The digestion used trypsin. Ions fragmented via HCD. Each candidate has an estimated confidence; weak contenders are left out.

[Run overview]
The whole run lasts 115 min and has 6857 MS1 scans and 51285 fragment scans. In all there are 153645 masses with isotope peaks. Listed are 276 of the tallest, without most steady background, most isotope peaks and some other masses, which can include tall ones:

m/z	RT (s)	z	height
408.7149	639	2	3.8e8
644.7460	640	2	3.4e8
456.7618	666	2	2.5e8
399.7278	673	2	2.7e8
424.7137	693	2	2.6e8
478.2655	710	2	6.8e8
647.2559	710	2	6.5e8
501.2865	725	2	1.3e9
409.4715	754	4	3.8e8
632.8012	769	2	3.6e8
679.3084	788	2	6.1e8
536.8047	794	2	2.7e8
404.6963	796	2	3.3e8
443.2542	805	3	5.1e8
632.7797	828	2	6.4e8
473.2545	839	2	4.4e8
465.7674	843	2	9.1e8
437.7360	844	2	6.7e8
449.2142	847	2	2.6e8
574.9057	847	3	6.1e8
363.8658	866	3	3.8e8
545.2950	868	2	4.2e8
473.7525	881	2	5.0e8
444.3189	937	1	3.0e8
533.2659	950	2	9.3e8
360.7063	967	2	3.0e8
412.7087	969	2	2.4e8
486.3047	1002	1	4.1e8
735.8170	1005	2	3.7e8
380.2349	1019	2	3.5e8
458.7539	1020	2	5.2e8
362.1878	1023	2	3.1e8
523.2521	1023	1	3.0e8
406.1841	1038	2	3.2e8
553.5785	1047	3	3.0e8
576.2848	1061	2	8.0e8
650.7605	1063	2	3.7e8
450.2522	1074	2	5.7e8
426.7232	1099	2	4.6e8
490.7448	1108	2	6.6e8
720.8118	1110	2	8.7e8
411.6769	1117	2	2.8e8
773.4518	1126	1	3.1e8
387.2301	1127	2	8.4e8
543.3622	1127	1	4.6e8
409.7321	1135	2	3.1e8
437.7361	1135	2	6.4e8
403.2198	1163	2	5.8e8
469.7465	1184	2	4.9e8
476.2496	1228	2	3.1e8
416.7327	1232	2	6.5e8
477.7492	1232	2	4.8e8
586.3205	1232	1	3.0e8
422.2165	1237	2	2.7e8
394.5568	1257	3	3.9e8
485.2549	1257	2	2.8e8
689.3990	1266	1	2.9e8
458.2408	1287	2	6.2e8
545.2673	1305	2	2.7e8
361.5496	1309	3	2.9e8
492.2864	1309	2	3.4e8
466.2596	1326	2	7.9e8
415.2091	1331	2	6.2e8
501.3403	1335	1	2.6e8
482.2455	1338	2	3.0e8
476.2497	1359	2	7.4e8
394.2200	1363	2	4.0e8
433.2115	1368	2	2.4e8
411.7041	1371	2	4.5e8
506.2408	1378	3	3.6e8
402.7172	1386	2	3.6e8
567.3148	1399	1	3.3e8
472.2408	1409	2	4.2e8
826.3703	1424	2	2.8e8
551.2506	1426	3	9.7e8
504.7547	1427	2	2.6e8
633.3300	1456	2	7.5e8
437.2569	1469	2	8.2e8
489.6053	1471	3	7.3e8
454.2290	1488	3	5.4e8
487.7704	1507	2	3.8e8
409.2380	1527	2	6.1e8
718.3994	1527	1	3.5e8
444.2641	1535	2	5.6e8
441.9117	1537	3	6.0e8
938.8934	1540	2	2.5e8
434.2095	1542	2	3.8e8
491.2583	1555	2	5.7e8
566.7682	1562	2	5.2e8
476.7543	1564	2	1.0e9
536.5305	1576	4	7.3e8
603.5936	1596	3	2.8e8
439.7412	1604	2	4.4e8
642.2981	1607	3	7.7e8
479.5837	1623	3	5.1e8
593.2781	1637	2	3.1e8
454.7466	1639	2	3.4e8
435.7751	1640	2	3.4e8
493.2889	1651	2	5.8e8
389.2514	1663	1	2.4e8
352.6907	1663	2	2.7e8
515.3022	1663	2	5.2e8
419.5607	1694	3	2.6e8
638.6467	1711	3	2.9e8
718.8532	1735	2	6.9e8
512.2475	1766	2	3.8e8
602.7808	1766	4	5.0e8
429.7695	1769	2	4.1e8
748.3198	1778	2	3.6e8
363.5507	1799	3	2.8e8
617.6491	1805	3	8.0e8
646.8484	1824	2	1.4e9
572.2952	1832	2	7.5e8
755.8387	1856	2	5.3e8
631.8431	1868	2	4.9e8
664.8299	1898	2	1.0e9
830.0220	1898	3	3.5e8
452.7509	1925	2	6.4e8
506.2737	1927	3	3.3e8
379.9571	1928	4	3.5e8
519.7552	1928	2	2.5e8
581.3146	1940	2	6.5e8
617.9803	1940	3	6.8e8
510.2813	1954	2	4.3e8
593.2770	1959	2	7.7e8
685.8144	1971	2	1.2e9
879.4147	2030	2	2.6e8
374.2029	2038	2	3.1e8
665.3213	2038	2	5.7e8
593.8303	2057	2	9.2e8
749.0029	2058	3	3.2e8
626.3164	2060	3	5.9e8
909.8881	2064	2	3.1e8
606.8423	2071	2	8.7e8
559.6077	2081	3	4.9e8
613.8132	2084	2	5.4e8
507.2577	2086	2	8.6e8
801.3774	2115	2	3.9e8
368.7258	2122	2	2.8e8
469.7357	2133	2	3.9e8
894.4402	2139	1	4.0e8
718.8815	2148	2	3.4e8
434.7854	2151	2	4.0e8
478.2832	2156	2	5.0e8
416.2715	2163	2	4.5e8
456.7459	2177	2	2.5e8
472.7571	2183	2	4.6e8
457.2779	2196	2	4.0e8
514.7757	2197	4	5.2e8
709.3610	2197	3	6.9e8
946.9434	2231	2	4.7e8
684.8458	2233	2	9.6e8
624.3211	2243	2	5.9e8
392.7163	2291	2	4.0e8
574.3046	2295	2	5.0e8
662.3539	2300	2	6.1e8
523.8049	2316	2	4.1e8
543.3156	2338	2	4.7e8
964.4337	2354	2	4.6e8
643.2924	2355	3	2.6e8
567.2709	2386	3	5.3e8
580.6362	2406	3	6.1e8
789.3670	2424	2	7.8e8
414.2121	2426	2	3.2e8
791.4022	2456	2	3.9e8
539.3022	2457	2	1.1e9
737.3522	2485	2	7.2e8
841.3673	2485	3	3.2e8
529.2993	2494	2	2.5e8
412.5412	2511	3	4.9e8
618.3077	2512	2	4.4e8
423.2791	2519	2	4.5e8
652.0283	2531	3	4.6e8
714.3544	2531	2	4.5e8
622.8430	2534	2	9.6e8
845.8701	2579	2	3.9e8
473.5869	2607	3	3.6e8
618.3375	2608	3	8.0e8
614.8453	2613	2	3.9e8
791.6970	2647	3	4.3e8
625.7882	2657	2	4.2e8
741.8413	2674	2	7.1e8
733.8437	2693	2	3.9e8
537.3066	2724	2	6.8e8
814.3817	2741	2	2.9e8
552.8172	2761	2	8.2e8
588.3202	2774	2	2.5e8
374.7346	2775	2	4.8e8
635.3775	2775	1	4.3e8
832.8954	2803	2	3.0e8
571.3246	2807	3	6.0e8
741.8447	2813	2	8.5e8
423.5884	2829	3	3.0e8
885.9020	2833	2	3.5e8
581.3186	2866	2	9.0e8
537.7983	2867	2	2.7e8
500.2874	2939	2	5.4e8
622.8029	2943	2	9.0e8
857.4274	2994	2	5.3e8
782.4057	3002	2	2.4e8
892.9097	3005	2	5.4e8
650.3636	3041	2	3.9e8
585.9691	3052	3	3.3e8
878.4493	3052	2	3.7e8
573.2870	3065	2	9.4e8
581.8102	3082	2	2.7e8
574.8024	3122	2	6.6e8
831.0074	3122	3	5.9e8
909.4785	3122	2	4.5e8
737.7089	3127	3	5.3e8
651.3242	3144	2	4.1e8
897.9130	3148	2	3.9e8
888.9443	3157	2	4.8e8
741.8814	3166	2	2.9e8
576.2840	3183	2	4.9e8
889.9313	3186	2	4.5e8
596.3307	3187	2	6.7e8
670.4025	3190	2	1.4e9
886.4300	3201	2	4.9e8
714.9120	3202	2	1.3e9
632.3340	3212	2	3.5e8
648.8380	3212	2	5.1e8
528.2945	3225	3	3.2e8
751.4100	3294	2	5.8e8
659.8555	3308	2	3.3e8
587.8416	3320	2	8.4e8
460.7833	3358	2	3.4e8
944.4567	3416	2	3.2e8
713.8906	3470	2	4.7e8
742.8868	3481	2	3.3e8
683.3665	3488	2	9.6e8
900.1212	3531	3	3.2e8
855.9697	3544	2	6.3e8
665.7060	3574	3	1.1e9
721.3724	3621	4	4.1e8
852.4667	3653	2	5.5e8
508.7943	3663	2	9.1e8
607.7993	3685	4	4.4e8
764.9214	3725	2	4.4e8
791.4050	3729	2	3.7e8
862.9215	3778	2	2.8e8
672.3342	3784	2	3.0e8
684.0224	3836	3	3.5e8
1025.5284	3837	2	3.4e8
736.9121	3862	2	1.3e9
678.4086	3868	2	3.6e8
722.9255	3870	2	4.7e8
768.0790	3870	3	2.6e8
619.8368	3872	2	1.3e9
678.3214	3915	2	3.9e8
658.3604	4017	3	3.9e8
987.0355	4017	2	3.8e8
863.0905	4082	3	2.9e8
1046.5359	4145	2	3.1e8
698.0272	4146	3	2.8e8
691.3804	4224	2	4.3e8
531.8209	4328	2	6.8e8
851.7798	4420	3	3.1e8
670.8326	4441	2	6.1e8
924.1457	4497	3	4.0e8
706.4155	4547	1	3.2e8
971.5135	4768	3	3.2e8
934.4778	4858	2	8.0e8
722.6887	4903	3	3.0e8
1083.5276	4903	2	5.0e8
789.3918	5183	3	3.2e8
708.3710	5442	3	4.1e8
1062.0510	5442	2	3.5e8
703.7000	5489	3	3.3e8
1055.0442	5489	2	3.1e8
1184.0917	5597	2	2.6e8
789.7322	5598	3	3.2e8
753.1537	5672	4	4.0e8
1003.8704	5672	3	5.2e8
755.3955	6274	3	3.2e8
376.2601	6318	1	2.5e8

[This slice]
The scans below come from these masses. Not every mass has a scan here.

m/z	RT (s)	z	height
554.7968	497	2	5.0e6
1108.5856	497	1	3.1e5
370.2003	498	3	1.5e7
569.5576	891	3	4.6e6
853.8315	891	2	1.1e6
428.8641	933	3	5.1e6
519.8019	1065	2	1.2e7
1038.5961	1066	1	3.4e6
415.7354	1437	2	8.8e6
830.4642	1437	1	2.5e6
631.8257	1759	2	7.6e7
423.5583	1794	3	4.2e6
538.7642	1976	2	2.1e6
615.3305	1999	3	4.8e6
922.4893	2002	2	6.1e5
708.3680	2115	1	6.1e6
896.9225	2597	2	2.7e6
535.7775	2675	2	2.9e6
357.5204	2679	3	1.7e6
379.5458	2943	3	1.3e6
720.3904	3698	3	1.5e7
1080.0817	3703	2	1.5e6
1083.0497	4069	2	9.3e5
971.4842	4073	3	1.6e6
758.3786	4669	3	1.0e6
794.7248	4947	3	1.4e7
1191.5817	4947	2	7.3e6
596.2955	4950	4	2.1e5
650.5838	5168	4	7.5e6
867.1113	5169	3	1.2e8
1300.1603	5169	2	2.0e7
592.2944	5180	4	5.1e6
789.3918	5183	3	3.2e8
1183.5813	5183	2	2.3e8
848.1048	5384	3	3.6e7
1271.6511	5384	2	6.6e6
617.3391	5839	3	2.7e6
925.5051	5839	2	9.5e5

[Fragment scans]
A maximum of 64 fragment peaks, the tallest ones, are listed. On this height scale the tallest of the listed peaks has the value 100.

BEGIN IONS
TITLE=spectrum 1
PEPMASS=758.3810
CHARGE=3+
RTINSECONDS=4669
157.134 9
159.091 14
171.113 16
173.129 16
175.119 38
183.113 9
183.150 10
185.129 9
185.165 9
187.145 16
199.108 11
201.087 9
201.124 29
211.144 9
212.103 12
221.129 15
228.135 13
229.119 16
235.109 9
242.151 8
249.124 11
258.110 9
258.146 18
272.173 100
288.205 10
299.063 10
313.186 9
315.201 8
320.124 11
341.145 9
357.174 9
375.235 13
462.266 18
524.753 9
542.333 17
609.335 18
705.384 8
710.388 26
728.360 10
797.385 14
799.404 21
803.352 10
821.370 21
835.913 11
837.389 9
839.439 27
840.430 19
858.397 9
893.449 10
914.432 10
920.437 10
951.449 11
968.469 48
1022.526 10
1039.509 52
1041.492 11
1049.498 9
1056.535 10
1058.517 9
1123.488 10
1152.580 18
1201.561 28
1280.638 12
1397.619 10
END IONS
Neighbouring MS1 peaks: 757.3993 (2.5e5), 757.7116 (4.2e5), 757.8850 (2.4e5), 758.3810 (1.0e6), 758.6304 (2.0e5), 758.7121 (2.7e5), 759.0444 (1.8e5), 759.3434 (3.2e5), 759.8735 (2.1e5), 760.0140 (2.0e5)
Peak assignments: 175.12 (y1), 201.12 (a2), 228.14 (int(VAG)), 229.12 (b2), 242.15 (int(AVA)), 288.21 (y2), 313.19 (int(AGAI)), 357.17 (b3), 375.24 (y3), 462.27 (y4), 609.34 (y5), 710.39 (y6), 803.35 (b7-H2O), 821.37 (b7), 839.44 (y7), 893.45 (y17^2), 920.44 (b8), 951.45 (y8-NH3), 968.47 (y8), 1039.51 (y9), 1152.58 (y10), 1280.64 (y12)
ID: VEQETYAVAGAIAEETFSSIR picked at isotope +2
Estimated confidence: very high

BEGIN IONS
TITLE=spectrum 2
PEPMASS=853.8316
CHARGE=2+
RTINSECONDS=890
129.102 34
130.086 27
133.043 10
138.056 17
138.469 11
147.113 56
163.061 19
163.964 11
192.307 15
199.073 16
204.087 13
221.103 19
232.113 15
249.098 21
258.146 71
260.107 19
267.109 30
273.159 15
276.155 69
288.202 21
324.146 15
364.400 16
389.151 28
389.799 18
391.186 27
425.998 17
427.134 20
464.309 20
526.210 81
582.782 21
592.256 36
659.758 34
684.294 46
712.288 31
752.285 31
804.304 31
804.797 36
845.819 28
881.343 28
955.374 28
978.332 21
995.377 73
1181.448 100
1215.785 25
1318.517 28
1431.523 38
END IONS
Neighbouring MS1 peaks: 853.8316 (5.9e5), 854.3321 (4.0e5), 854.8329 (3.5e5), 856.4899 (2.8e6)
Peak assignments: 129.10 (y1-H2O), 130.09 (y1-NH3), 133.04 (Imm-C(cam)), 147.11 (y1), 232.11 (a2), 249.10 (int(EH-H2O)), 258.15 (y2-H2O), 260.11 (b2), 267.11 (int(EH)), 276.16 (y2), 324.15 (int(HW)), 389.15 (b3), 391.19 (y3), 526.21 (b4), 592.26 (y5), 659.76 (y10^2), 684.29 (a5), 712.29 (b5), 752.29 (y6), 804.30 (y12^2), 881.34 (y7), 955.37 (b7), 978.33 (y8-NH3), 995.38 (y8), 1181.45 (y9), 1318.52 (y10), 1431.52 (b11)
ID: VC[+57.0215]EHWNEC[+57.0215]SNDEK
Estimated confidence: very high

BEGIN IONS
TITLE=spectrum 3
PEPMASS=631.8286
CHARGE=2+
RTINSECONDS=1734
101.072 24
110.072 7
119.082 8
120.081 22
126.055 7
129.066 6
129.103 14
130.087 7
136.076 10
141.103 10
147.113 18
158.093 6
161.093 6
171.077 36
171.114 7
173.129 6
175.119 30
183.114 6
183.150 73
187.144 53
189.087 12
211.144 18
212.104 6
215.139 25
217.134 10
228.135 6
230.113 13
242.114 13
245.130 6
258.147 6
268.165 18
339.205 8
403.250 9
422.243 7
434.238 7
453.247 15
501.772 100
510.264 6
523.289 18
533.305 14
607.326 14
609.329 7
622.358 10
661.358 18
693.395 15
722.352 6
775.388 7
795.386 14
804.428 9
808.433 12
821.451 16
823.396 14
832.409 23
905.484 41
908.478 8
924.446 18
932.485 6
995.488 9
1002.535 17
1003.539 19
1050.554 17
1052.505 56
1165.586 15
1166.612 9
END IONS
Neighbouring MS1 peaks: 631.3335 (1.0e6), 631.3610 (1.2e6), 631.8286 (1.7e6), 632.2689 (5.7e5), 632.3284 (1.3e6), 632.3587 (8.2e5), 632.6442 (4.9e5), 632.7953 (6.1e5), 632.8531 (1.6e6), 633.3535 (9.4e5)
Peak assignments: 101.07 (Imm-Q), 120.08 (Imm-F), 158.09 (y1-NH3), 161.09 (a2), 171.08 (b2-H2O), 175.12 (y1), 189.09 (b2), 242.11 (b3-H2O), 434.24 (y4), 453.25 (y8^2), 501.77 (y9^2), 533.31 (y5), 661.36 (y6), 808.43 (y7), 905.48 (y8), 1002.54 (y9), 1003.54 (y9 13C)
ID: TSAPPFQVSTAR picked at isotope +1
Estimated confidence: high
Likely co-fragmented peptide: PLGATTDSTMIR [z=2] - 211.14 (b2), 268.17 (b3), 339.21 (b4), 607.33 (y5), 722.35 (y6), 823.40 (y7), 924.45 (y8), 995.49 (y9), 1052.51 (y10), 1165.59 (y11)

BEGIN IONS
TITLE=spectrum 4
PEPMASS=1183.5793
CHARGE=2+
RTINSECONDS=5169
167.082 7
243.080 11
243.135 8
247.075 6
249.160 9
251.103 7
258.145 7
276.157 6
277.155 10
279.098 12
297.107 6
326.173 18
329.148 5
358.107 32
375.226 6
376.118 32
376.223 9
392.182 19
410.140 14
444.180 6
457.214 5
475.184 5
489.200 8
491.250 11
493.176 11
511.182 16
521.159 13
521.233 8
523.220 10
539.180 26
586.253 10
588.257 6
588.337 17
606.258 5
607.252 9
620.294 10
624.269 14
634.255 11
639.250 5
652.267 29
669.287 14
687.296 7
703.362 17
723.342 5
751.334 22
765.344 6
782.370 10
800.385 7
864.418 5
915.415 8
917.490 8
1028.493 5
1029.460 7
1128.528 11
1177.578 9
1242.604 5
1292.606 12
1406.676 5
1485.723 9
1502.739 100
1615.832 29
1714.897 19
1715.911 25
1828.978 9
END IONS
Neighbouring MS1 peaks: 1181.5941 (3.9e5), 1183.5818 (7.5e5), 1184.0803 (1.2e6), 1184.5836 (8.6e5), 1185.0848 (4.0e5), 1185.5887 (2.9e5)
Peak assignments: 243.08 (b2-H2O), 247.08 (int(MD)), 249.16 (int(YI-CO)), 251.10 (int(DY-CO)), 258.15 (y2-H2O), 276.16 (y2), 277.16 (int(YI)), 279.10 (int(DY)), 326.17 (int(PID)), 329.15 (int(DNV)), 358.11 (b3-H2O), 375.23 (y3), 376.12 (b3), 376.22 (int(YIV)), 392.18 (int(DYI)), 410.14 (int(MDY)), 457.21 (int(PIDM)), 489.20 (int(IDME)), 491.25 (int(DYIV)), 523.22 (int(MDYI)), 539.18 (b4), 586.25 (int(PIDME)), 588.34 (y5), 624.27 (a5), 634.26 (b5-H2O), 652.27 (b5), 703.36 (y6), 723.34 (a6), 751.33 (b6), 864.42 (b7), 917.49 (y8), 1177.58 (y10), 1292.61 (y11), 1485.72 (y13-NH3), 1502.74 (y13), 1615.83 (y14), 1714.90 (y15), 1715.91 (y15 13C)
ID: EMDYIVLPIDMETIDNVVEK
Estimated confidence: very high

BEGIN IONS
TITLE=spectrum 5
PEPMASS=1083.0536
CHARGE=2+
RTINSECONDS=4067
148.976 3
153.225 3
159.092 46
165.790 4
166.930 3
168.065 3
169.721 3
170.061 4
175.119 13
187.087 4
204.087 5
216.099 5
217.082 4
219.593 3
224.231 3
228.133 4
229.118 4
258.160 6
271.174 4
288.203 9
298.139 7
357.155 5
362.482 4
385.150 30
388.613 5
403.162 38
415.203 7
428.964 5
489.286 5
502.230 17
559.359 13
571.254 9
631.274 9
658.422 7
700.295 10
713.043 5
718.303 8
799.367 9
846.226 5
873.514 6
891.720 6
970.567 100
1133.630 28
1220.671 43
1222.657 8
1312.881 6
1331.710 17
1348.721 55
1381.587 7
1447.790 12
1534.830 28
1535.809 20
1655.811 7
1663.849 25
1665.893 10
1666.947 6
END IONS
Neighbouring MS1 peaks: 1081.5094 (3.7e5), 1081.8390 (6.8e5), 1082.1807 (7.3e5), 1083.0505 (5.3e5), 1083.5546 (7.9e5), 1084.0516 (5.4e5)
Peak assignments: 159.09 (Imm-W), 175.12 (y1), 216.10 (int(QS)), 217.08 (b2), 228.13 (int(VQ)), 229.12 (int(VE)), 271.17 (y2-NH3), 288.20 (y2), 385.15 (b3-H2O), 403.16 (b3), 502.23 (b4), 559.36 (y5), 631.27 (b5), 658.42 (y6), 700.30 (b6-H2O), 718.30 (b6), 799.37 (b7-H2O), 873.51 (y8), 970.57 (y9), 1133.63 (y10), 1220.67 (y11), 1348.72 (y12), 1447.79 (y13), 1534.83 (y14), 1663.85 (y15)
ID: DTWVESVQSYPSQVTGIIR
Estimated confidence: very high

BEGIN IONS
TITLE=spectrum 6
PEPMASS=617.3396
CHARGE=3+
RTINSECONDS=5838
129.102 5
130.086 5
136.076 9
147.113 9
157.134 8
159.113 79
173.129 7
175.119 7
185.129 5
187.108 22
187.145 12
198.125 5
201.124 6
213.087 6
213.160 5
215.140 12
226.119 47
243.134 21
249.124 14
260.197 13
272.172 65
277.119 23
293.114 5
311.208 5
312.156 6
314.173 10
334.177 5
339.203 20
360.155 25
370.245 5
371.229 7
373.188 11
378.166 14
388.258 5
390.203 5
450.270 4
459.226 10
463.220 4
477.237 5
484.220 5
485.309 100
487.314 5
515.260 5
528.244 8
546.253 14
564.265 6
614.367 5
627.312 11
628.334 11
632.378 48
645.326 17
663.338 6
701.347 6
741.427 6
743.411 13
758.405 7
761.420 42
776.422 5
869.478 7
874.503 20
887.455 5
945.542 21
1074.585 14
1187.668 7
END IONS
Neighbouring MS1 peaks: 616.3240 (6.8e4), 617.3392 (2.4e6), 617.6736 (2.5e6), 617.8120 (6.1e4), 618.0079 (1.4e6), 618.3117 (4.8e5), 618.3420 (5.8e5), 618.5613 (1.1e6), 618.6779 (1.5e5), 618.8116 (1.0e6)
Peak assignments: 129.10 (y1-H2O), 130.09 (y1-NH3), 147.11 (y1), 157.13 (int(AL-CO)), 159.11 (a2), 173.13 (int(TV-CO)), 185.13 (int(AL)), 187.11 (b2), 198.13 (int(PQ-CO)), 201.12 (int(TV)), 213.16 (int(VL)), 215.14 (int(LE-CO)), 226.12 (int(PQ)), 243.13 (int(LE)), 249.12 (int(FE-CO)), 260.20 (y2), 277.12 (int(FE)), 314.17 (int(LEA)), 334.18 (b3), 339.20 (int(PQI)), 360.16 (int(FET-H2O)), 370.25 (y3-H2O), 371.23 (y3-NH3), 373.19 (int(FPQ)), 378.17 (int(FET)), 388.26 (y3), 390.20 (int(LEF)), 463.22 (b4), 477.24 (int(VFET)), 485.31 (y4), 546.25 (b5-H2O), 564.27 (b5), 632.38 (y5), 645.33 (b6-H2O), 663.34 (b6), 743.41 (y6-H2O), 758.41 (b7-H2O), 761.42 (y6), 776.42 (b7), 874.50 (y7), 887.46 (b8-H2O), 945.54 (y8), 1074.59 (y9), 1187.67 (y10)
ID: SVFETVLEALEFPQIK
Estimated confidence: very high

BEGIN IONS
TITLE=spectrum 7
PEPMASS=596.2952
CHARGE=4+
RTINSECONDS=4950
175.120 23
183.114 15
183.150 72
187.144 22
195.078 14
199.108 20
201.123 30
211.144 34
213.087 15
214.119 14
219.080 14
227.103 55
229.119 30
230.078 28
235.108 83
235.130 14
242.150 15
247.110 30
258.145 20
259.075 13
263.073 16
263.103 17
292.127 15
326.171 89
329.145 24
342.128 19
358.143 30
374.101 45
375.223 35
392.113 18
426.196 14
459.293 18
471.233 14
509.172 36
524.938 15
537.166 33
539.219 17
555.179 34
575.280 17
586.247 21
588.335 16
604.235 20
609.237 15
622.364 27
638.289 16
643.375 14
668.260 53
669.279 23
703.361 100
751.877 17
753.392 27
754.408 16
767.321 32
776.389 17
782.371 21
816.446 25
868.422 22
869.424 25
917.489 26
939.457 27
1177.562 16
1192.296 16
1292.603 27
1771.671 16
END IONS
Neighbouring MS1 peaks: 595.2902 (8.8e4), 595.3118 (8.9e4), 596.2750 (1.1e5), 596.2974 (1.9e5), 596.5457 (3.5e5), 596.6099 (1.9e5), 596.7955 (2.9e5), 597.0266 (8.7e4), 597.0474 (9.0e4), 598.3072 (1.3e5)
Relative to scan 4, the neutral mass is about 16.01 Da heavier. Recurring here: that scan's y3, y5, y6, y8 and y11. Moved by the same mass: scan 4's b4 to 555.18, b5 to 668.26.
Peak assignments: 213.09 (b2-CH4SO), 258.15 (y2-H2O), 259.08 (b2-H2O), 326.17 (int(PID)), 329.15 (int(DNV)), 374.10 (b3-H2O), 375.22 (y3), 392.11 (b3), 537.17 (b4-H2O), 539.22 (int(M[+15.9949]DYI)), 555.18 (b4), 588.34 (y5), 638.29 (y11-NH3^2), 668.26 (b5), 703.36 (y6), 751.88 (y13^2), 767.32 (b6), 816.45 (y7), 917.49 (y8), 1292.60 (y11)
ID: EM[+15.9949]DYIVLPIDMETIDNVVEK
Estimated confidence: very high

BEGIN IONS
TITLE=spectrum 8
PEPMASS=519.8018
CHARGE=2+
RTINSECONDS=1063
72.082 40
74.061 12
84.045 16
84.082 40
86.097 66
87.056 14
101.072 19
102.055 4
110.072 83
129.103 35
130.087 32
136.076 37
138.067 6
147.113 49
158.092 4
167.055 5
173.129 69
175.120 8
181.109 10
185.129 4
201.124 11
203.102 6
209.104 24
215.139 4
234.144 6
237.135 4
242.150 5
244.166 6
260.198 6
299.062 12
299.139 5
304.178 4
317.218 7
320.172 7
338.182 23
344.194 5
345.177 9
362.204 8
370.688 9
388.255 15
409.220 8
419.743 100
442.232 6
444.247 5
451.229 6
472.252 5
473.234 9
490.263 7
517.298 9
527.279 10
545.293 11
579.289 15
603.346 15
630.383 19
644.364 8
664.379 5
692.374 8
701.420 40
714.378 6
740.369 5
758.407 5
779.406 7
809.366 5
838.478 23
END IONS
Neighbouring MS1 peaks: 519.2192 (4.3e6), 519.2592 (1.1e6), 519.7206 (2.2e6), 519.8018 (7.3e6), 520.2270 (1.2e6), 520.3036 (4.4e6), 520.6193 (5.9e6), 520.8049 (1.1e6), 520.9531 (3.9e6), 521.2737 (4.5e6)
Peak assignments: 72.08 (Imm-V), 74.06 (a1), 84.05 (Imm-E-H2O), 84.08 (Imm-K-NH3), 86.10 (Imm-L/I), 102.06 (Imm-E), 110.07 (Imm-H), 129.10 (y1-H2O), 130.09 (y1-NH3), 147.11 (y1), 173.13 (a2), 181.11 (int(HA-CO)), 185.13 (int(AL)), 201.12 (b2), 209.10 (int(HA)), 237.14 (int(VH)), 242.15 (int(AGI)), 260.20 (y2), 317.22 (y3), 320.17 (b3-H2O), 338.18 (b3), 388.26 (y4), 409.22 (b4), 419.74 (y8^2), 451.23 (int(HALE)), 517.30 (y5), 630.38 (y6), 701.42 (y7), 779.41 (b8), 838.48 (y8)
ID: TVHALEAGIK
Estimated confidence: very high
Likely co-fragmented peptide: KSEVTVNAQLQQSK [z=3] - 234.14 (y2), 345.18 (b3), 362.20 (y3), 444.25 (b4), 490.26 (y4), 545.29 (b5), 603.35 (y5), 644.36 (b6), 758.41 (b7)

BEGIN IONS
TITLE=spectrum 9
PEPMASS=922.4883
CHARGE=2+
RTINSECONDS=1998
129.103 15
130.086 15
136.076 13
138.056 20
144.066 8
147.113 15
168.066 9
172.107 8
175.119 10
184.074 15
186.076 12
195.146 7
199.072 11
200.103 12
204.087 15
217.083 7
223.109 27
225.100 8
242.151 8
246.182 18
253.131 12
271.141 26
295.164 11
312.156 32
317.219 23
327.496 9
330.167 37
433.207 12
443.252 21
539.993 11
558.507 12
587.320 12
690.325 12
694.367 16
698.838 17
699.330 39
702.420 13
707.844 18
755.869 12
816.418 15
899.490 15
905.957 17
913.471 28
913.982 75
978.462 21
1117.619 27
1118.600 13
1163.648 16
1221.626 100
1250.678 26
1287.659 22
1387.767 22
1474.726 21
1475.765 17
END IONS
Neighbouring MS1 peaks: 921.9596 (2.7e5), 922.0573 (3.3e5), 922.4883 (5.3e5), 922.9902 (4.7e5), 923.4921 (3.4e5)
Peak assignments: 129.10 (y1-H2O), 130.09 (y1-NH3), 147.11 (y1), 172.11 (a2), 200.10 (b2), 242.15 (int(AAV)), 246.18 (y2), 253.13 (b3-H2O), 271.14 (b3), 317.22 (y3), 694.37 (y14^2), 698.84 (b15-H2O^2), 699.33 (b15-NH3^2), 702.42 (y7), 707.84 (b15^2), 755.87 (b16-NH3^2), 913.98 (p-NH3^2), 978.46 (b11-NH3), 1163.65 (y12), 1250.68 (y13)
ID: QAAVSHSTGGVFTNGLAVK
Estimated confidence: very high

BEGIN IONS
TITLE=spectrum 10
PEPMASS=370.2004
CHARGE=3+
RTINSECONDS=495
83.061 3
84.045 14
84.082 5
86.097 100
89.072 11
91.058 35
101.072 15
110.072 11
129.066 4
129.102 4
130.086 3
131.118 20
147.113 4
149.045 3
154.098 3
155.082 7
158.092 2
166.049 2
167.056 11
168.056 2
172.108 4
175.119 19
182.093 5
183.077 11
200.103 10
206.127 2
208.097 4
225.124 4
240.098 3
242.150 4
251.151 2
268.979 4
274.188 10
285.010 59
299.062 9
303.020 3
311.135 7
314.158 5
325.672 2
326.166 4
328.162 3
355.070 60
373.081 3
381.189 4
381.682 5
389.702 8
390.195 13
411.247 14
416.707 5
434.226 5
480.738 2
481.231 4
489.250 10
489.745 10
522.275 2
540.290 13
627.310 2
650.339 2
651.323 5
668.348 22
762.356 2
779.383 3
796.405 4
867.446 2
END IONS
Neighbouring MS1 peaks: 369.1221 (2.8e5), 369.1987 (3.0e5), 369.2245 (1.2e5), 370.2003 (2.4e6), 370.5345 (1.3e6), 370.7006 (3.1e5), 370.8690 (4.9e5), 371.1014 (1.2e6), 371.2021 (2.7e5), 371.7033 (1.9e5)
Peak assignments: 84.05 (Imm-E-H2O), 86.10 (Imm-L/I), 101.07 (Imm-Q), 110.07 (Imm-H), 158.09 (y1-NH3), 172.11 (int(QA-CO)), 175.12 (y1), 200.10 (int(QA)), 206.13 (y3^2), 225.12 (b2-NH3), 242.15 (b2), 274.19 (y2), 325.67 (y5-H2O^2), 326.17 (y5-NH3^2), 328.16 (int(QAQ)), 389.70 (y6-H2O^2), 390.20 (y6-NH3^2), 411.25 (y3), 434.23 (y7^2), 489.25 (y8-H2O^2), 489.75 (y8-NH3^2), 522.28 (y4-H2O), 540.29 (y4), 650.34 (y5-H2O), 651.32 (y5-NH3), 668.35 (y5), 779.38 (y6-NH3), 796.41 (y6), 867.45 (y7)
ID: LQAQQEHVR
Estimated confidence: very high

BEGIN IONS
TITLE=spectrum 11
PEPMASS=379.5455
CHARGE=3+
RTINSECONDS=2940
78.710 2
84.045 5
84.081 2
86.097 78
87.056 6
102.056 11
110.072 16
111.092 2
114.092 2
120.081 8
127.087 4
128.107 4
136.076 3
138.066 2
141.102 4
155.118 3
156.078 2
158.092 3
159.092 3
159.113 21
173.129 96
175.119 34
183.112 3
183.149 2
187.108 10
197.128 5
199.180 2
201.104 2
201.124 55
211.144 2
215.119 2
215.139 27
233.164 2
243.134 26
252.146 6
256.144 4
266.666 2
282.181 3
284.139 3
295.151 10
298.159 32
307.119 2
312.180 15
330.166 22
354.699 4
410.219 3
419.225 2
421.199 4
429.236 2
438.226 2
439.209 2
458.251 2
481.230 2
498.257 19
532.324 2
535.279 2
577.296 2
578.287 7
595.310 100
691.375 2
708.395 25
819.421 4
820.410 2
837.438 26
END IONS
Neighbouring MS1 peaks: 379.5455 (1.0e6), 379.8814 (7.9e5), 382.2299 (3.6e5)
Peak assignments: 84.05 (Imm-E-H2O), 86.10 (Imm-L/I), 102.06 (Imm-E), 110.07 (Imm-H), 158.09 (y1-NH3), 159.09 (Imm-W), 159.11 (a2), 173.13 (int(SL-CO)), 175.12 (y1), 183.11 (int(SL-H2O)), 183.15 (int(LP-CO)), 187.11 (b2), 201.12 (int(SL)), 211.14 (int(LP)), 215.14 (int(LE-CO)), 243.13 (int(LE)), 256.14 (int(PW-CO)), 282.18 (b3-H2O), 284.14 (int(PW)), 295.15 (y2-NH3), 298.16 (y4^2), 312.18 (y2), 330.17 (int(SLE)), 354.70 (y5^2), 410.22 (y6-H2O^2), 419.23 (y6^2), 421.20 (int(PWH)), 429.24 (b4), 481.23 (y3-NH3), 498.26 (y3), 577.30 (y4-H2O), 578.29 (y4-NH3), 595.31 (y4), 691.38 (y5-NH3), 708.40 (y5), 819.42 (y6-H2O), 820.41 (y6-NH3), 837.44 (y6)
ID: VSLELPWHR
Estimated confidence: very high

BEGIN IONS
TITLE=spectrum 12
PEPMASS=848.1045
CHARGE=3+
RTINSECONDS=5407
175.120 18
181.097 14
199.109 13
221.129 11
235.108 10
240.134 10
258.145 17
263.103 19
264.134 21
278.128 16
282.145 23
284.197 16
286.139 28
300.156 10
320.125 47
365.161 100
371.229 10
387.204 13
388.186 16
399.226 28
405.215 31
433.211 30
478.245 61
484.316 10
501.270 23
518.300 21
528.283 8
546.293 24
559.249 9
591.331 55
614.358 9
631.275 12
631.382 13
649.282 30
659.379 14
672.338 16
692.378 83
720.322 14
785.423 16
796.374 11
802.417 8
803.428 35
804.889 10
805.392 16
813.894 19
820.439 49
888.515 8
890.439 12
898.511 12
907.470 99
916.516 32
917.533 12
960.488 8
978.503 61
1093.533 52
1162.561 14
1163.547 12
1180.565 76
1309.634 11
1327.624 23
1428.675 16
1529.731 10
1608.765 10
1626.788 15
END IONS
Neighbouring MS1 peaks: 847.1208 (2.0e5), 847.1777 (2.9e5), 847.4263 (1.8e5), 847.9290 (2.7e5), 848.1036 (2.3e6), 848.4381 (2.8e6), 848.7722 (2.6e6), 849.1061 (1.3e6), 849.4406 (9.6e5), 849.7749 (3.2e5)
Peak assignments: 175.12 (y1), 181.10 (int(PT-H2O)), 199.11 (int(PT)), 235.11 (a2), 240.13 (int(LSG-H2O)), 258.15 (int(LSG)), 263.10 (b2), 278.13 (y2), 282.15 (int(PTT-H2O)), 284.20 (int(GLL)), 286.14 (int(DGL)), 300.16 (int(PTT)), 320.13 (b3), 365.16 (y3), 371.23 (int(LLSG)), 388.19 (int(ASQT)), 399.23 (int(DGLL)), 405.22 (a4), 433.21 (b4), 478.25 (y4), 518.30 (a5), 528.28 (b5-H2O), 546.29 (b5), 591.33 (y5), 631.38 (a6), 649.28 (int(PTTFSD)), 659.38 (b6), 692.38 (y6), 785.42 (b8-H2O), 803.43 (b8), 804.89 (y15-H2O^2), 805.39 (y15-H2O^2 13C), 813.89 (y15^2), 820.44 (y7), 890.44 (y8-NH3), 898.51 (b9-H2O), 907.47 (y8), 916.52 (b9), 960.49 (y9-H2O), 978.50 (y9), 1093.53 (y10), 1162.56 (y11-H2O), 1163.55 (y11-NH3), 1180.57 (y11), 1309.63 (y12-H2O), 1327.62 (y12), 1428.68 (y13), 1529.73 (y14), 1608.77 (y15-H2O), 1626.79 (y15)
ID: FDGLLLSGLPTTFSDASQTLISCR
Estimated confidence: very high

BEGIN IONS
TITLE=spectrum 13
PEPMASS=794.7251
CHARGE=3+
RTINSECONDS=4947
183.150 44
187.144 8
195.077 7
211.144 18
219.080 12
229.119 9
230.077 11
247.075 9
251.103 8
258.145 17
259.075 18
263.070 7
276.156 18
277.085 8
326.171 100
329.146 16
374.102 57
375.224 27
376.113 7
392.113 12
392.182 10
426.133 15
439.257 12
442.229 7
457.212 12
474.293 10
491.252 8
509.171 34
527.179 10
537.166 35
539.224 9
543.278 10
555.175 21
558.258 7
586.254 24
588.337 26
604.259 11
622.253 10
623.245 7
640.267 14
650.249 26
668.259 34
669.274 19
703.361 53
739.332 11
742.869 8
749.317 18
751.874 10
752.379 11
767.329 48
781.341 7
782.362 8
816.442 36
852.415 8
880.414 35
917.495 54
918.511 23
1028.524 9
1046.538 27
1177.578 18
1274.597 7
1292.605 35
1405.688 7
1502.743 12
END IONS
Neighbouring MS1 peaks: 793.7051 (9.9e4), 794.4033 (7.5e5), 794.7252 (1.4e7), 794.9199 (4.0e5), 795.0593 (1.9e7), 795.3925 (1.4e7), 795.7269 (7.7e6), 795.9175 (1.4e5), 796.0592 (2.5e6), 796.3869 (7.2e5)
Same neutral mass as scan 7, in a different charge state and at about the same time. The peaks in common include scan 7's b6, y3, y5, y6, y7, y8, y11 and y13^2.
Peak assignments: 183.15 (int(LP-CO)), 211.14 (int(LP)), 219.08 (int(DM-CO)), 229.12 (int(ID)), 230.08 (int(DN)), 247.08 (int(DM)), 258.15 (y2-H2O), 259.08 (b2-H2O), 263.07 (int(M[+15.9949]D)), 276.16 (y2), 277.09 (b2), 326.17 (int(PID)), 329.15 (int(DNV)), 374.10 (b3-H2O), 375.22 (y3), 392.11 (b3), 392.18 (int(DYI)), 426.13 (int(M[+15.9949]DY)), 439.26 (int(LPID)), 442.23 (int(IDNV)), 457.21 (int(PIDM)), 474.29 (y4), 491.25 (int(DYIV)), 527.18 (a4), 537.17 (b4-H2O), 555.18 (b4), 586.25 (int(PIDME)), 588.34 (y5), 604.26 (b5-CH4SO), 640.27 (a5), 650.25 (b5-H2O), 668.26 (b5), 703.36 (y6), 739.33 (a6), 742.87 (y13-H2O^2), 749.32 (b6-H2O), 751.87 (y13^2), 752.38 (y13^2 13C), 767.33 (b6), 816.44 (y7), 852.42 (a7), 880.41 (b7), 917.50 (y8), 1028.52 (y9-H2O), 1046.54 (y9), 1177.58 (y10), 1274.60 (y11-H2O), 1292.61 (y11), 1405.69 (y12), 1502.74 (y13)
ID: EM[+15.9949]DYIVLPIDMETIDNVVEK
Estimated confidence: very high

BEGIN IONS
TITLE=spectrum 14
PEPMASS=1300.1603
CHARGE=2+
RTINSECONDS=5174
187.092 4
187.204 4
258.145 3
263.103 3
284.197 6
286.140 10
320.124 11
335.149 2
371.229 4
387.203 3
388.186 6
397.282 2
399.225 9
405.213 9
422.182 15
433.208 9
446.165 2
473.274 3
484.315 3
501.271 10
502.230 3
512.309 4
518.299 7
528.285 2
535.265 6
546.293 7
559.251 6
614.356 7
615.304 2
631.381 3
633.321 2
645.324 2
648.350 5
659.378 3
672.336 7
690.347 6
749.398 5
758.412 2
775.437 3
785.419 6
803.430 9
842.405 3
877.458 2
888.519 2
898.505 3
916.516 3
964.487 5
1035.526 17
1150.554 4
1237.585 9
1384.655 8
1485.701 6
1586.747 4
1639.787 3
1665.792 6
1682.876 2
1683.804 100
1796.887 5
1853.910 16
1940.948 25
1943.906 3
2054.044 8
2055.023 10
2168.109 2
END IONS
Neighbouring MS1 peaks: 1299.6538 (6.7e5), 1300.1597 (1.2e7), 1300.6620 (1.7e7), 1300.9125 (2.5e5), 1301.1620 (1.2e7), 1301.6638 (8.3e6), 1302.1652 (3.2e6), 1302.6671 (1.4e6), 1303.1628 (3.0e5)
Relative to scan 12, this peptide measures about 57.01 Da heavier. Recurring here: scan 12's b2, b3, b4, b5, b6, b8 and b9. Moved by the same mass: that scan's y2 to 335.15, y3 to 422.18, y4 to 535.27, y5 to 648.35, y6 to 749.40.
Peak assignments: 258.15 (int(LSG)), 263.10 (b2), 284.20 (int(GLL)), 286.14 (int(DGL)), 320.12 (b3), 335.15 (y2), 371.23 (int(LLSG)), 388.19 (int(ASQT)), 397.28 (int(GLLL)), 399.23 (int(DGLL)), 405.21 (a4), 422.18 (y3), 433.21 (b4), 518.30 (a5), 528.29 (b5-H2O), 535.27 (y4), 546.29 (b5), 631.38 (a6), 648.35 (y5), 659.38 (b6), 749.40 (y6), 775.44 (a8), 785.42 (b8-H2O), 803.43 (b8), 842.41 (y15^2), 877.46 (y7), 888.52 (a9), 898.51 (b9-H2O), 916.52 (b9), 964.49 (y8), 1035.53 (y9), 1150.55 (y10), 1237.59 (y11), 1384.66 (y12), 1485.70 (y13), 1586.75 (y14), 1665.79 (y15-H2O), 1683.80 (y15), 1796.89 (y16), 1853.91 (y17), 1940.95 (y18)
ID: FDGLLLSGLPTTFSDASQTLISC[+57.0215]R
Estimated confidence: very high

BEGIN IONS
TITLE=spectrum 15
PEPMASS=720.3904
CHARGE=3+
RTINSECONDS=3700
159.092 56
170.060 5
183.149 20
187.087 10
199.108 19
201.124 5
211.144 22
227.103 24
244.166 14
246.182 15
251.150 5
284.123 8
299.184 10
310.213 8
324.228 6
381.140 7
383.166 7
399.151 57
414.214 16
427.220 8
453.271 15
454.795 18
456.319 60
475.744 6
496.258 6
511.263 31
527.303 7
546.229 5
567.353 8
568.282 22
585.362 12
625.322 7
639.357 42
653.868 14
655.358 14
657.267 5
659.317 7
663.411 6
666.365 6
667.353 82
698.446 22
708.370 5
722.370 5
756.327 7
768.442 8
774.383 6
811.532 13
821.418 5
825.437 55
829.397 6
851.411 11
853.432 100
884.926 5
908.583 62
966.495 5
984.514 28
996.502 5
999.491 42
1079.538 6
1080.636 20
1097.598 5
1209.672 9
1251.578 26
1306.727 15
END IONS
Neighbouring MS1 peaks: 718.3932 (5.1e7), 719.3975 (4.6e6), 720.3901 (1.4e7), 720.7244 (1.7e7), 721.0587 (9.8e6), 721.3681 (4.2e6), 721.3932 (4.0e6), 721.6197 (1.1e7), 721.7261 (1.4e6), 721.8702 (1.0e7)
Peak assignments: 159.09 (Imm-W), 183.15 (int(PL-CO)), 199.11 (int(PE-CO)), 211.14 (int(PL)), 227.10 (int(PE)), 246.18 (y2), 284.12 (int(PEG)), 299.18 (b3), 310.21 (int(PIV)), 324.23 (int(PLL)), 399.15 (int(PEGD)), 427.22 (b8^2), 453.27 (int(PLLE)), 454.80 (y8^2), 456.32 (y4), 475.74 (b9^2), 511.26 (b5), 567.35 (y5-H2O), 568.28 (b6), 585.36 (y5), 639.36 (a7), 653.87 (y12^2), 663.41 (int(PLLEPI)), 667.35 (b7), 698.45 (y6), 811.53 (y7), 825.44 (a8), 853.43 (b8), 908.58 (y8), 1079.54 (b10), 1080.64 (y10), 1209.67 (y11), 1251.58 (b12), 1306.73 (y12)
ID: AARPDGVWPEGDPLLEPIVK
Estimated confidence: very high
Likely co-fragmented peptide: YIHLQLTDIQYSASHIPQSEQWPK [z=4] - 244.17 (y2), 414.21 (b3), 527.30 (b4), 655.36 (b5), 768.44 (b6), 774.38 (y6), 984.51 (b8), 999.49 (y8), 1097.60 (b9)

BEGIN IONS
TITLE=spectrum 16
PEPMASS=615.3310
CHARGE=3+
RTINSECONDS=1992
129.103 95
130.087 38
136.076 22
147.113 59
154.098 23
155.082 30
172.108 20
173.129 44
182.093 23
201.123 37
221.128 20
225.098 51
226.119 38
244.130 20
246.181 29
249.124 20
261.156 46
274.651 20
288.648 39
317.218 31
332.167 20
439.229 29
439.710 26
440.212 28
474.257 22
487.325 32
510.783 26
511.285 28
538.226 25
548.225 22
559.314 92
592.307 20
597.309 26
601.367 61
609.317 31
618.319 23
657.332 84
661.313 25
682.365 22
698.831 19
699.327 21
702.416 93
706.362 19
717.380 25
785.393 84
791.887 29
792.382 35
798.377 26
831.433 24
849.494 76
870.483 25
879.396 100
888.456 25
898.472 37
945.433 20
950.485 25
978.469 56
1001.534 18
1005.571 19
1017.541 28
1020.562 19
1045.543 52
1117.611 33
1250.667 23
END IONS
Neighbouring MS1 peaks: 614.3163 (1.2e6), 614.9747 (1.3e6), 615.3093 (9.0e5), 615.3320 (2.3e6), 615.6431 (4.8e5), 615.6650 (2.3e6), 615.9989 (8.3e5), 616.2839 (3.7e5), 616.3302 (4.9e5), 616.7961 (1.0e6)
Same neutral mass as scan 9, in a different charge state and at about the same time. Shared peaks include scan 9's y1, y2, y3, y7 and y13.
Peak assignments: 129.10 (y1-H2O), 130.09 (y1-NH3), 147.11 (y1), 172.11 (a2), 182.09 (b2-H2O), 246.18 (y2), 288.65 (b6-H2O^2), 317.22 (y3), 332.17 (b7-H2O^2), 439.23 (b5-H2O), 439.71 (b10-H2O^2), 440.21 (b5-NH3), 487.33 (y5), 601.37 (y6), 609.32 (p-H2O^3), 698.83 (b15-H2O^2), 699.33 (b15-NH3^2), 702.42 (y7), 879.40 (b10-NH3), 978.47 (b11-NH3), 1005.57 (y10), 1250.67 (y13)
ID: QAAVSHSTGGVFTNGLAVK
Estimated confidence: very high
Likely co-fragmented peptide: RTVAGGDQIFHLDGDNK [z=3] - 261.16 (y2), 657.33 (b7), 661.31 (y6), 785.39 (b8), 798.38 (y7), 898.47 (b9), 1045.54 (b10)

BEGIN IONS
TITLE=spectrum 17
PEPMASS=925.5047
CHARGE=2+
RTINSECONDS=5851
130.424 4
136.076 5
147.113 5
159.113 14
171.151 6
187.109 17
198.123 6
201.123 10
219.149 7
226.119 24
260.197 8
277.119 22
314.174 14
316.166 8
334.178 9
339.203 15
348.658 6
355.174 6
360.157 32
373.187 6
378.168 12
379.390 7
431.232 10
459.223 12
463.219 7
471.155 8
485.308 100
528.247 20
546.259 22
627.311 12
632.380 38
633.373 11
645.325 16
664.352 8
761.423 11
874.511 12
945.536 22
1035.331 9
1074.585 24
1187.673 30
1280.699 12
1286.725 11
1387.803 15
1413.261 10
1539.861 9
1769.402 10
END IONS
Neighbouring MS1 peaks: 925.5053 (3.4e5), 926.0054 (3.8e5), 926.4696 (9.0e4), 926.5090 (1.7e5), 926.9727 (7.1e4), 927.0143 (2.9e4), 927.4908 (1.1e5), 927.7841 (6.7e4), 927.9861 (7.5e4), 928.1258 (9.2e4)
The same neutral mass as scan 6, at another charge and at about the same time. Shared peaks include that scan's y2, y4, y5, y6, y7, y8, y9 and y10.
Peak assignments: 147.11 (y1), 159.11 (a2), 187.11 (b2), 198.12 (int(PQ-CO)), 201.12 (int(TV)), 226.12 (int(PQ)), 260.20 (y2), 277.12 (int(FE)), 314.17 (int(LEA)), 316.17 (b3-H2O), 334.18 (b3), 339.20 (int(PQI)), 360.16 (int(FET-H2O)), 373.19 (int(FPQ)), 378.17 (int(FET)), 463.22 (b4), 485.31 (y4), 546.26 (b5-H2O), 632.38 (y5), 645.33 (b6-H2O), 761.42 (y6), 874.51 (y7), 945.54 (y8), 1074.59 (y9), 1187.67 (y10), 1286.73 (y11), 1387.80 (y12)
ID: SVFETVLEALEFPQIK
Estimated confidence: very high

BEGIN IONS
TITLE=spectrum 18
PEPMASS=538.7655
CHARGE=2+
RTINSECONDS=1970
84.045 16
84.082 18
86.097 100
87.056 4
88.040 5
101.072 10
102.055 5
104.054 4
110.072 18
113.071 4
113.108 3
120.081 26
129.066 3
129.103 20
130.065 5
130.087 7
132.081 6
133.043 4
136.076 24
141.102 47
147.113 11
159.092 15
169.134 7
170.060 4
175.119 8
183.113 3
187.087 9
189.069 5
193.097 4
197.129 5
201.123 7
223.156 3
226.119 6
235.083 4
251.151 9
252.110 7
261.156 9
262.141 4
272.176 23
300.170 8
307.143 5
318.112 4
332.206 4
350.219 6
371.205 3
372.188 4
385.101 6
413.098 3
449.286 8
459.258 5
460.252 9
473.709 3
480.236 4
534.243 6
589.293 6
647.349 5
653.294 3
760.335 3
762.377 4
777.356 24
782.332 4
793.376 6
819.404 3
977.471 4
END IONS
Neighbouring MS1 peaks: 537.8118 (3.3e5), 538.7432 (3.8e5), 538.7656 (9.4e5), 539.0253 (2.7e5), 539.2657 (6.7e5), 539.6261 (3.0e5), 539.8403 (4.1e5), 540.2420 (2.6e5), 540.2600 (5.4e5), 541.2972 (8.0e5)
Peak assignments: 84.05 (Imm-E-H2O), 84.08 (Imm-K-NH3), 86.10 (Imm-L/I), 87.06 (Imm-N), 101.07 (Imm-Q), 102.06 (Imm-E), 104.05 (Imm-M), 129.10 (y1-H2O), 130.09 (y1-NH3), 147.11 (y1), 159.09 (Imm-W), 261.16 (y2), 272.18 (a2), 300.17 (b2), 318.11 (int(GME)), 371.21 (y3-H2O), 372.19 (y3-NH3), 460.25 (y4), 473.71 (y8-NH3^2), 589.29 (y5), 760.34 (y7-NH3), 777.36 (y7)
ID: LWGMEAQNK
Estimated confidence: very high

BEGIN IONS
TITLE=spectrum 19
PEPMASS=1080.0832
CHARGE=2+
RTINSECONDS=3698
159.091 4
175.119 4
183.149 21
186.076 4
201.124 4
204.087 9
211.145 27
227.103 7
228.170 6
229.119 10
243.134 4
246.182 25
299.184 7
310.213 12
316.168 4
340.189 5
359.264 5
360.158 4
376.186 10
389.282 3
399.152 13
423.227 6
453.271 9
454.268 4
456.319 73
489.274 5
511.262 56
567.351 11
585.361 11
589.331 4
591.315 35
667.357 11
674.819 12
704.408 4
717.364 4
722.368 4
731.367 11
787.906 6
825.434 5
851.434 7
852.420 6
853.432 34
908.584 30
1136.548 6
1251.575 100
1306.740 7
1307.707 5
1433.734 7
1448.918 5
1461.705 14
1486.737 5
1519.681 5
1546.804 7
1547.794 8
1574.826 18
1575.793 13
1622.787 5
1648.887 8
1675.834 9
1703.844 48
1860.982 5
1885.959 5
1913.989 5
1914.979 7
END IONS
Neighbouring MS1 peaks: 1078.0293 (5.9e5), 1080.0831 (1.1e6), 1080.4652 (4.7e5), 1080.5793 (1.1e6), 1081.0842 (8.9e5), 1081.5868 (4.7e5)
Same neutral mass as scan 15, in a different charge state and at about the same time. Recurring here: scan 15's b7, b8, b12, y2, y4, y5, y8 and y12.
Peak assignments: 159.09 (Imm-W), 183.15 (int(PL-CO)), 211.15 (int(PL)), 227.10 (int(PE)), 228.17 (y2-H2O), 243.13 (int(LE)), 246.18 (y2), 299.18 (b3), 310.21 (int(PIV)), 340.19 (int(LEP)), 359.26 (y3), 399.15 (int(PEGD)), 453.27 (int(PLLE)), 456.32 (y4), 511.26 (b5), 567.35 (y5-H2O), 585.36 (y5), 667.36 (b7), 674.82 (b13^2), 722.37 (b14-H2O^2), 731.37 (b14^2), 787.91 (b15^2), 825.43 (a8), 852.42 (b16^2), 853.43 (b8), 908.58 (y8), 1136.55 (b11), 1251.58 (b12), 1306.74 (y12), 1461.71 (b14), 1546.80 (a15), 1547.79 (a15 13C), 1574.83 (b15), 1648.89 (y15), 1703.84 (b16), 1860.98 (y17), 1913.99 (b18), 1914.98 (b18 13C)
ID: AARPDGVWPEGDPLLEPIVK
Estimated confidence: very high

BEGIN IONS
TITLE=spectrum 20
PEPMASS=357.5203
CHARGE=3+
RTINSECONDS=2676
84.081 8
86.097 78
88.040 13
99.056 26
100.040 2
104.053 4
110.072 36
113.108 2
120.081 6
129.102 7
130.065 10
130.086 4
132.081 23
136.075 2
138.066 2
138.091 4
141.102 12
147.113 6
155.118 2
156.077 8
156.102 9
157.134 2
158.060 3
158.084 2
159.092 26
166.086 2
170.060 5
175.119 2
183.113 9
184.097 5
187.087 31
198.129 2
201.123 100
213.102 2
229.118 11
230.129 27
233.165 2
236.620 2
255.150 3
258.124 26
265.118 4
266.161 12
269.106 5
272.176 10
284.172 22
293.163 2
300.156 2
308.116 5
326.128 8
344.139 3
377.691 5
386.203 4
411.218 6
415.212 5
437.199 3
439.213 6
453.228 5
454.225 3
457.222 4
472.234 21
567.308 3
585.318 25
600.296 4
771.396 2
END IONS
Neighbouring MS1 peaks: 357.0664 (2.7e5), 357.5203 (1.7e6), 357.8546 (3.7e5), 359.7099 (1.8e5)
Peak assignments: 84.08 (Imm-K-NH3), 86.10 (Imm-L/I), 88.04 (a1), 104.05 (Imm-M), 110.07 (Imm-H), 129.10 (y1-H2O), 130.09 (y1-NH3), 147.11 (y1), 159.09 (Imm-W), 201.12 (a2), 229.12 (b2), 230.13 (int(AW-CO)), 236.62 (y4^2), 258.12 (int(AW)), 266.16 (y2-H2O), 269.11 (int(MH)), 284.17 (y2), 293.16 (y5^2), 300.16 (b3), 326.13 (int(GMH)), 377.69 (y6-NH3^2), 386.20 (y6^2), 415.21 (y3), 439.21 (int(IGMH)), 454.23 (y4-H2O), 472.23 (y4), 585.32 (y5), 771.40 (y6)
ID: DLAWIGMHK
Estimated confidence: very high

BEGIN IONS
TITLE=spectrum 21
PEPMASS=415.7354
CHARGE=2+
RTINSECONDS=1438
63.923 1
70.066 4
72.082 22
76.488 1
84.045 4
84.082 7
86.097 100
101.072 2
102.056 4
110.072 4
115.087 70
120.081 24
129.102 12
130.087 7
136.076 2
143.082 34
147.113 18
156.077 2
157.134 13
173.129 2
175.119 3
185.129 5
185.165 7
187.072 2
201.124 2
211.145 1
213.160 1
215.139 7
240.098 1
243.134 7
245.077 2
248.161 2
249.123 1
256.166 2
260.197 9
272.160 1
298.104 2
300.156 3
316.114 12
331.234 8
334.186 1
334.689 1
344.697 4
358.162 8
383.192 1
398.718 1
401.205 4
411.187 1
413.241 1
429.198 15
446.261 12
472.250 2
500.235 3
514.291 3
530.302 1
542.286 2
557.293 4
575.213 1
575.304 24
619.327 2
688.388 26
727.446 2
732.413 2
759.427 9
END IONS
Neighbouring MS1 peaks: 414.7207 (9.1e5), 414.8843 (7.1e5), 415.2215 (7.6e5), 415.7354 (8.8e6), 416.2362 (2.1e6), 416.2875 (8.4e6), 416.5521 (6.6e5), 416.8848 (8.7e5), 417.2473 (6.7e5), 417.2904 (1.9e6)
Peak assignments: 84.05 (Imm-E-H2O), 84.08 (Imm-K-NH3), 86.10 (Imm-L/I), 102.06 (Imm-E), 115.09 (a2), 129.10 (y1-H2O), 130.09 (y1-NH3), 143.08 (b2), 147.11 (y1), 157.13 (int(AL-CO)), 185.13 (int(AL)), 187.07 (int(DA)), 215.14 (int(LE-CO)), 243.13 (int(LE)), 245.08 (int(ED)), 256.17 (b3), 260.20 (y2), 298.10 (int(EDA-H2O)), 300.16 (int(DAI)), 316.11 (int(EDA)), 331.23 (y3), 344.70 (y6^2), 358.16 (int(LED)), 429.20 (int(ALED)), 446.26 (y4), 500.24 (b5), 557.29 (y5-H2O), 575.30 (y5), 688.39 (y6), 759.43 (y7)
ID: AALEDAIK
Estimated confidence: very high

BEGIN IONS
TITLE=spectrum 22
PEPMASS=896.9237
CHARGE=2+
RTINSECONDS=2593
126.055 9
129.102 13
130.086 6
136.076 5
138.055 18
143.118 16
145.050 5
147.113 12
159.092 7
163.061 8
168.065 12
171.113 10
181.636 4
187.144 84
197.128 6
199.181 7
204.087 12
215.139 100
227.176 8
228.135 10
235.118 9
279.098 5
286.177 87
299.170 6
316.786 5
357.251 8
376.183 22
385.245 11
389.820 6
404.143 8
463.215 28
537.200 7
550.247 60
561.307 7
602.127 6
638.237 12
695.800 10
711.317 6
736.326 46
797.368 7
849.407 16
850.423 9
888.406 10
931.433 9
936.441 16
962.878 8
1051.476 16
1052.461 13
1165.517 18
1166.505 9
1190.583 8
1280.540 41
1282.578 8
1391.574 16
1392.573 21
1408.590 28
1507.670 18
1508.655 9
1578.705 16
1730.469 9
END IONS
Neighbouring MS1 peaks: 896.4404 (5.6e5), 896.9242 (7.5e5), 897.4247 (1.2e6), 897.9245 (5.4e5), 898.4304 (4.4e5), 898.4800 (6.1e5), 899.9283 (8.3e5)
Peak assignments: 129.10 (y1-H2O), 130.09 (y1-NH3), 143.12 (int(AV-CO)), 147.11 (y1), 159.09 (Imm-W), 171.11 (int(AV)), 187.14 (a2), 197.13 (b2-H2O), 215.14 (b2), 228.14 (int(VQ)), 286.18 (b3), 299.17 (int(AVQ)), 357.25 (a4), 376.18 (y4), 385.25 (b4), 463.22 (y5), 550.25 (y6), 695.80 (y13-H2O^2), 736.33 (y7), 849.41 (y8), 888.41 (p-NH3^2), 936.44 (y9), 1051.48 (y10), 1165.52 (y11), 1280.54 (y12), 1391.57 (y13-NH3), 1392.57 (y13-NH3 13C), 1408.59 (y13), 1507.67 (y14), 1578.71 (y15)
ID: TLAVQDNDSLWSSGGDK
Estimated confidence: very high

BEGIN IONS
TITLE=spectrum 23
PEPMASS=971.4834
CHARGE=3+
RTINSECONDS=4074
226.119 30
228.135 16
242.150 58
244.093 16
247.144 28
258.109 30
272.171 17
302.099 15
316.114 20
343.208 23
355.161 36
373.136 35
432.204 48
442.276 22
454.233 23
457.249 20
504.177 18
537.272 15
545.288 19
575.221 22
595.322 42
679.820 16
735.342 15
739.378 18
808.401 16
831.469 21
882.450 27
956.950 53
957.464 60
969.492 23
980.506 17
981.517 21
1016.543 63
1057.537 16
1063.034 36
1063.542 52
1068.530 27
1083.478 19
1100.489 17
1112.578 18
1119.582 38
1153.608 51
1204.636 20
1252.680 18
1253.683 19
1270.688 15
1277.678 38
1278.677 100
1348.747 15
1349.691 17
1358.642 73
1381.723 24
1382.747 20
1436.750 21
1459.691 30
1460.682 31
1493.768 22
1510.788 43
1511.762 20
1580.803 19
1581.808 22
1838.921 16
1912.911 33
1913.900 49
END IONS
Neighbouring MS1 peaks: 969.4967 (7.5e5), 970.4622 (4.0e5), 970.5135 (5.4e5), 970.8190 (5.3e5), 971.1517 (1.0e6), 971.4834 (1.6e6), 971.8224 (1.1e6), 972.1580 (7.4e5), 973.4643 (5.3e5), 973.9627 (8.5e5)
Peak assignments: 244.09 (int(ADG)), 258.11 (int(GEA)), 272.17 (y2), 302.10 (int(DGE)), 343.21 (y3), 373.14 (int(ADGE)), 442.28 (y4), 504.18 (b5), 575.22 (b6), 831.47 (y7), 1016.54 (y9), 1063.03 (y19^2), 1063.54 (y19^2 13C), 1119.58 (y20^2), 1153.61 (y10), 1204.64 (y22^2), 1252.68 (y11), 1253.68 (y11 13C), 1381.72 (y12)
ID: MADGEAVISTVNNVEEVHGQLFEVAPR picked at isotope +1
Estimated confidence: very high

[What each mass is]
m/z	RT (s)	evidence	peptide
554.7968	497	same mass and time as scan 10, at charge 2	LQAQQEHVR
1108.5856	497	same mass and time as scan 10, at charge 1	LQAQQEHVR
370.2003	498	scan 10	LQAQQEHVR
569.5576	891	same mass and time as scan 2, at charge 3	VC[+57.0215]EHWNEC[+57.0215]SNDEK
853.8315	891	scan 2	VC[+57.0215]EHWNEC[+57.0215]SNDEK
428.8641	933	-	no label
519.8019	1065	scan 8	TVHALEAGIK
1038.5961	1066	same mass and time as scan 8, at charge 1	TVHALEAGIK
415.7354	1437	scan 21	AALEDAIK
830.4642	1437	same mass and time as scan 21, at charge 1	AALEDAIK
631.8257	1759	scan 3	TSAPPFQVSTAR picked at isotope +1
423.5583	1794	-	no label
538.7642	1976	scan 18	LWGMEAQNK
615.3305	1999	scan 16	QAAVSHSTGGVFTNGLAVK
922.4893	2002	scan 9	QAAVSHSTGGVFTNGLAVK
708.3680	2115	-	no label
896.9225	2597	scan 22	TLAVQDNDSLWSSGGDK
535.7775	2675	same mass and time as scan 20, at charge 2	DLAWIGMHK
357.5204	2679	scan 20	DLAWIGMHK
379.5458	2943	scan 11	VSLELPWHR
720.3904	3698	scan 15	AARPDGVWPEGDPLLEPIVK
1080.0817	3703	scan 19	AARPDGVWPEGDPLLEPIVK
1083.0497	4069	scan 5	DTWVESVQSYPSQVTGIIR
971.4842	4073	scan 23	MADGEAVISTVNNVEEVHGQLFEVAPR picked at isotope +1
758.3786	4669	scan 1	VEQETYAVAGAIAEETFSSIR picked at isotope +2
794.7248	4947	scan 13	EM[+15.9949]DYIVLPIDMETIDNVVEK
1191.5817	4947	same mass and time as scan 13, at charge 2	EM[+15.9949]DYIVLPIDMETIDNVVEK
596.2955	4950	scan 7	EM[+15.9949]DYIVLPIDMETIDNVVEK
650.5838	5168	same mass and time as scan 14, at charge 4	FDGLLLSGLPTTFSDASQTLISC[+57.0215]R
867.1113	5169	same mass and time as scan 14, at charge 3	FDGLLLSGLPTTFSDASQTLISC[+57.0215]R
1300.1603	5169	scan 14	FDGLLLSGLPTTFSDASQTLISC[+57.0215]R
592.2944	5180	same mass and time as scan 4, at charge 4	EMDYIVLPIDMETIDNVVEK
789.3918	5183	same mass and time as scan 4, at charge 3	EMDYIVLPIDMETIDNVVEK
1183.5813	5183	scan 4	EMDYIVLPIDMETIDNVVEK
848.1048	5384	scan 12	FDGLLLSGLPTTFSDASQTLISCR
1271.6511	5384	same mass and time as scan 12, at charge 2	FDGLLLSGLPTTFSDASQTLISCR
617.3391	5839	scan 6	SVFETVLEALEFPQIK
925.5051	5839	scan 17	SVFETVLEALEFPQIK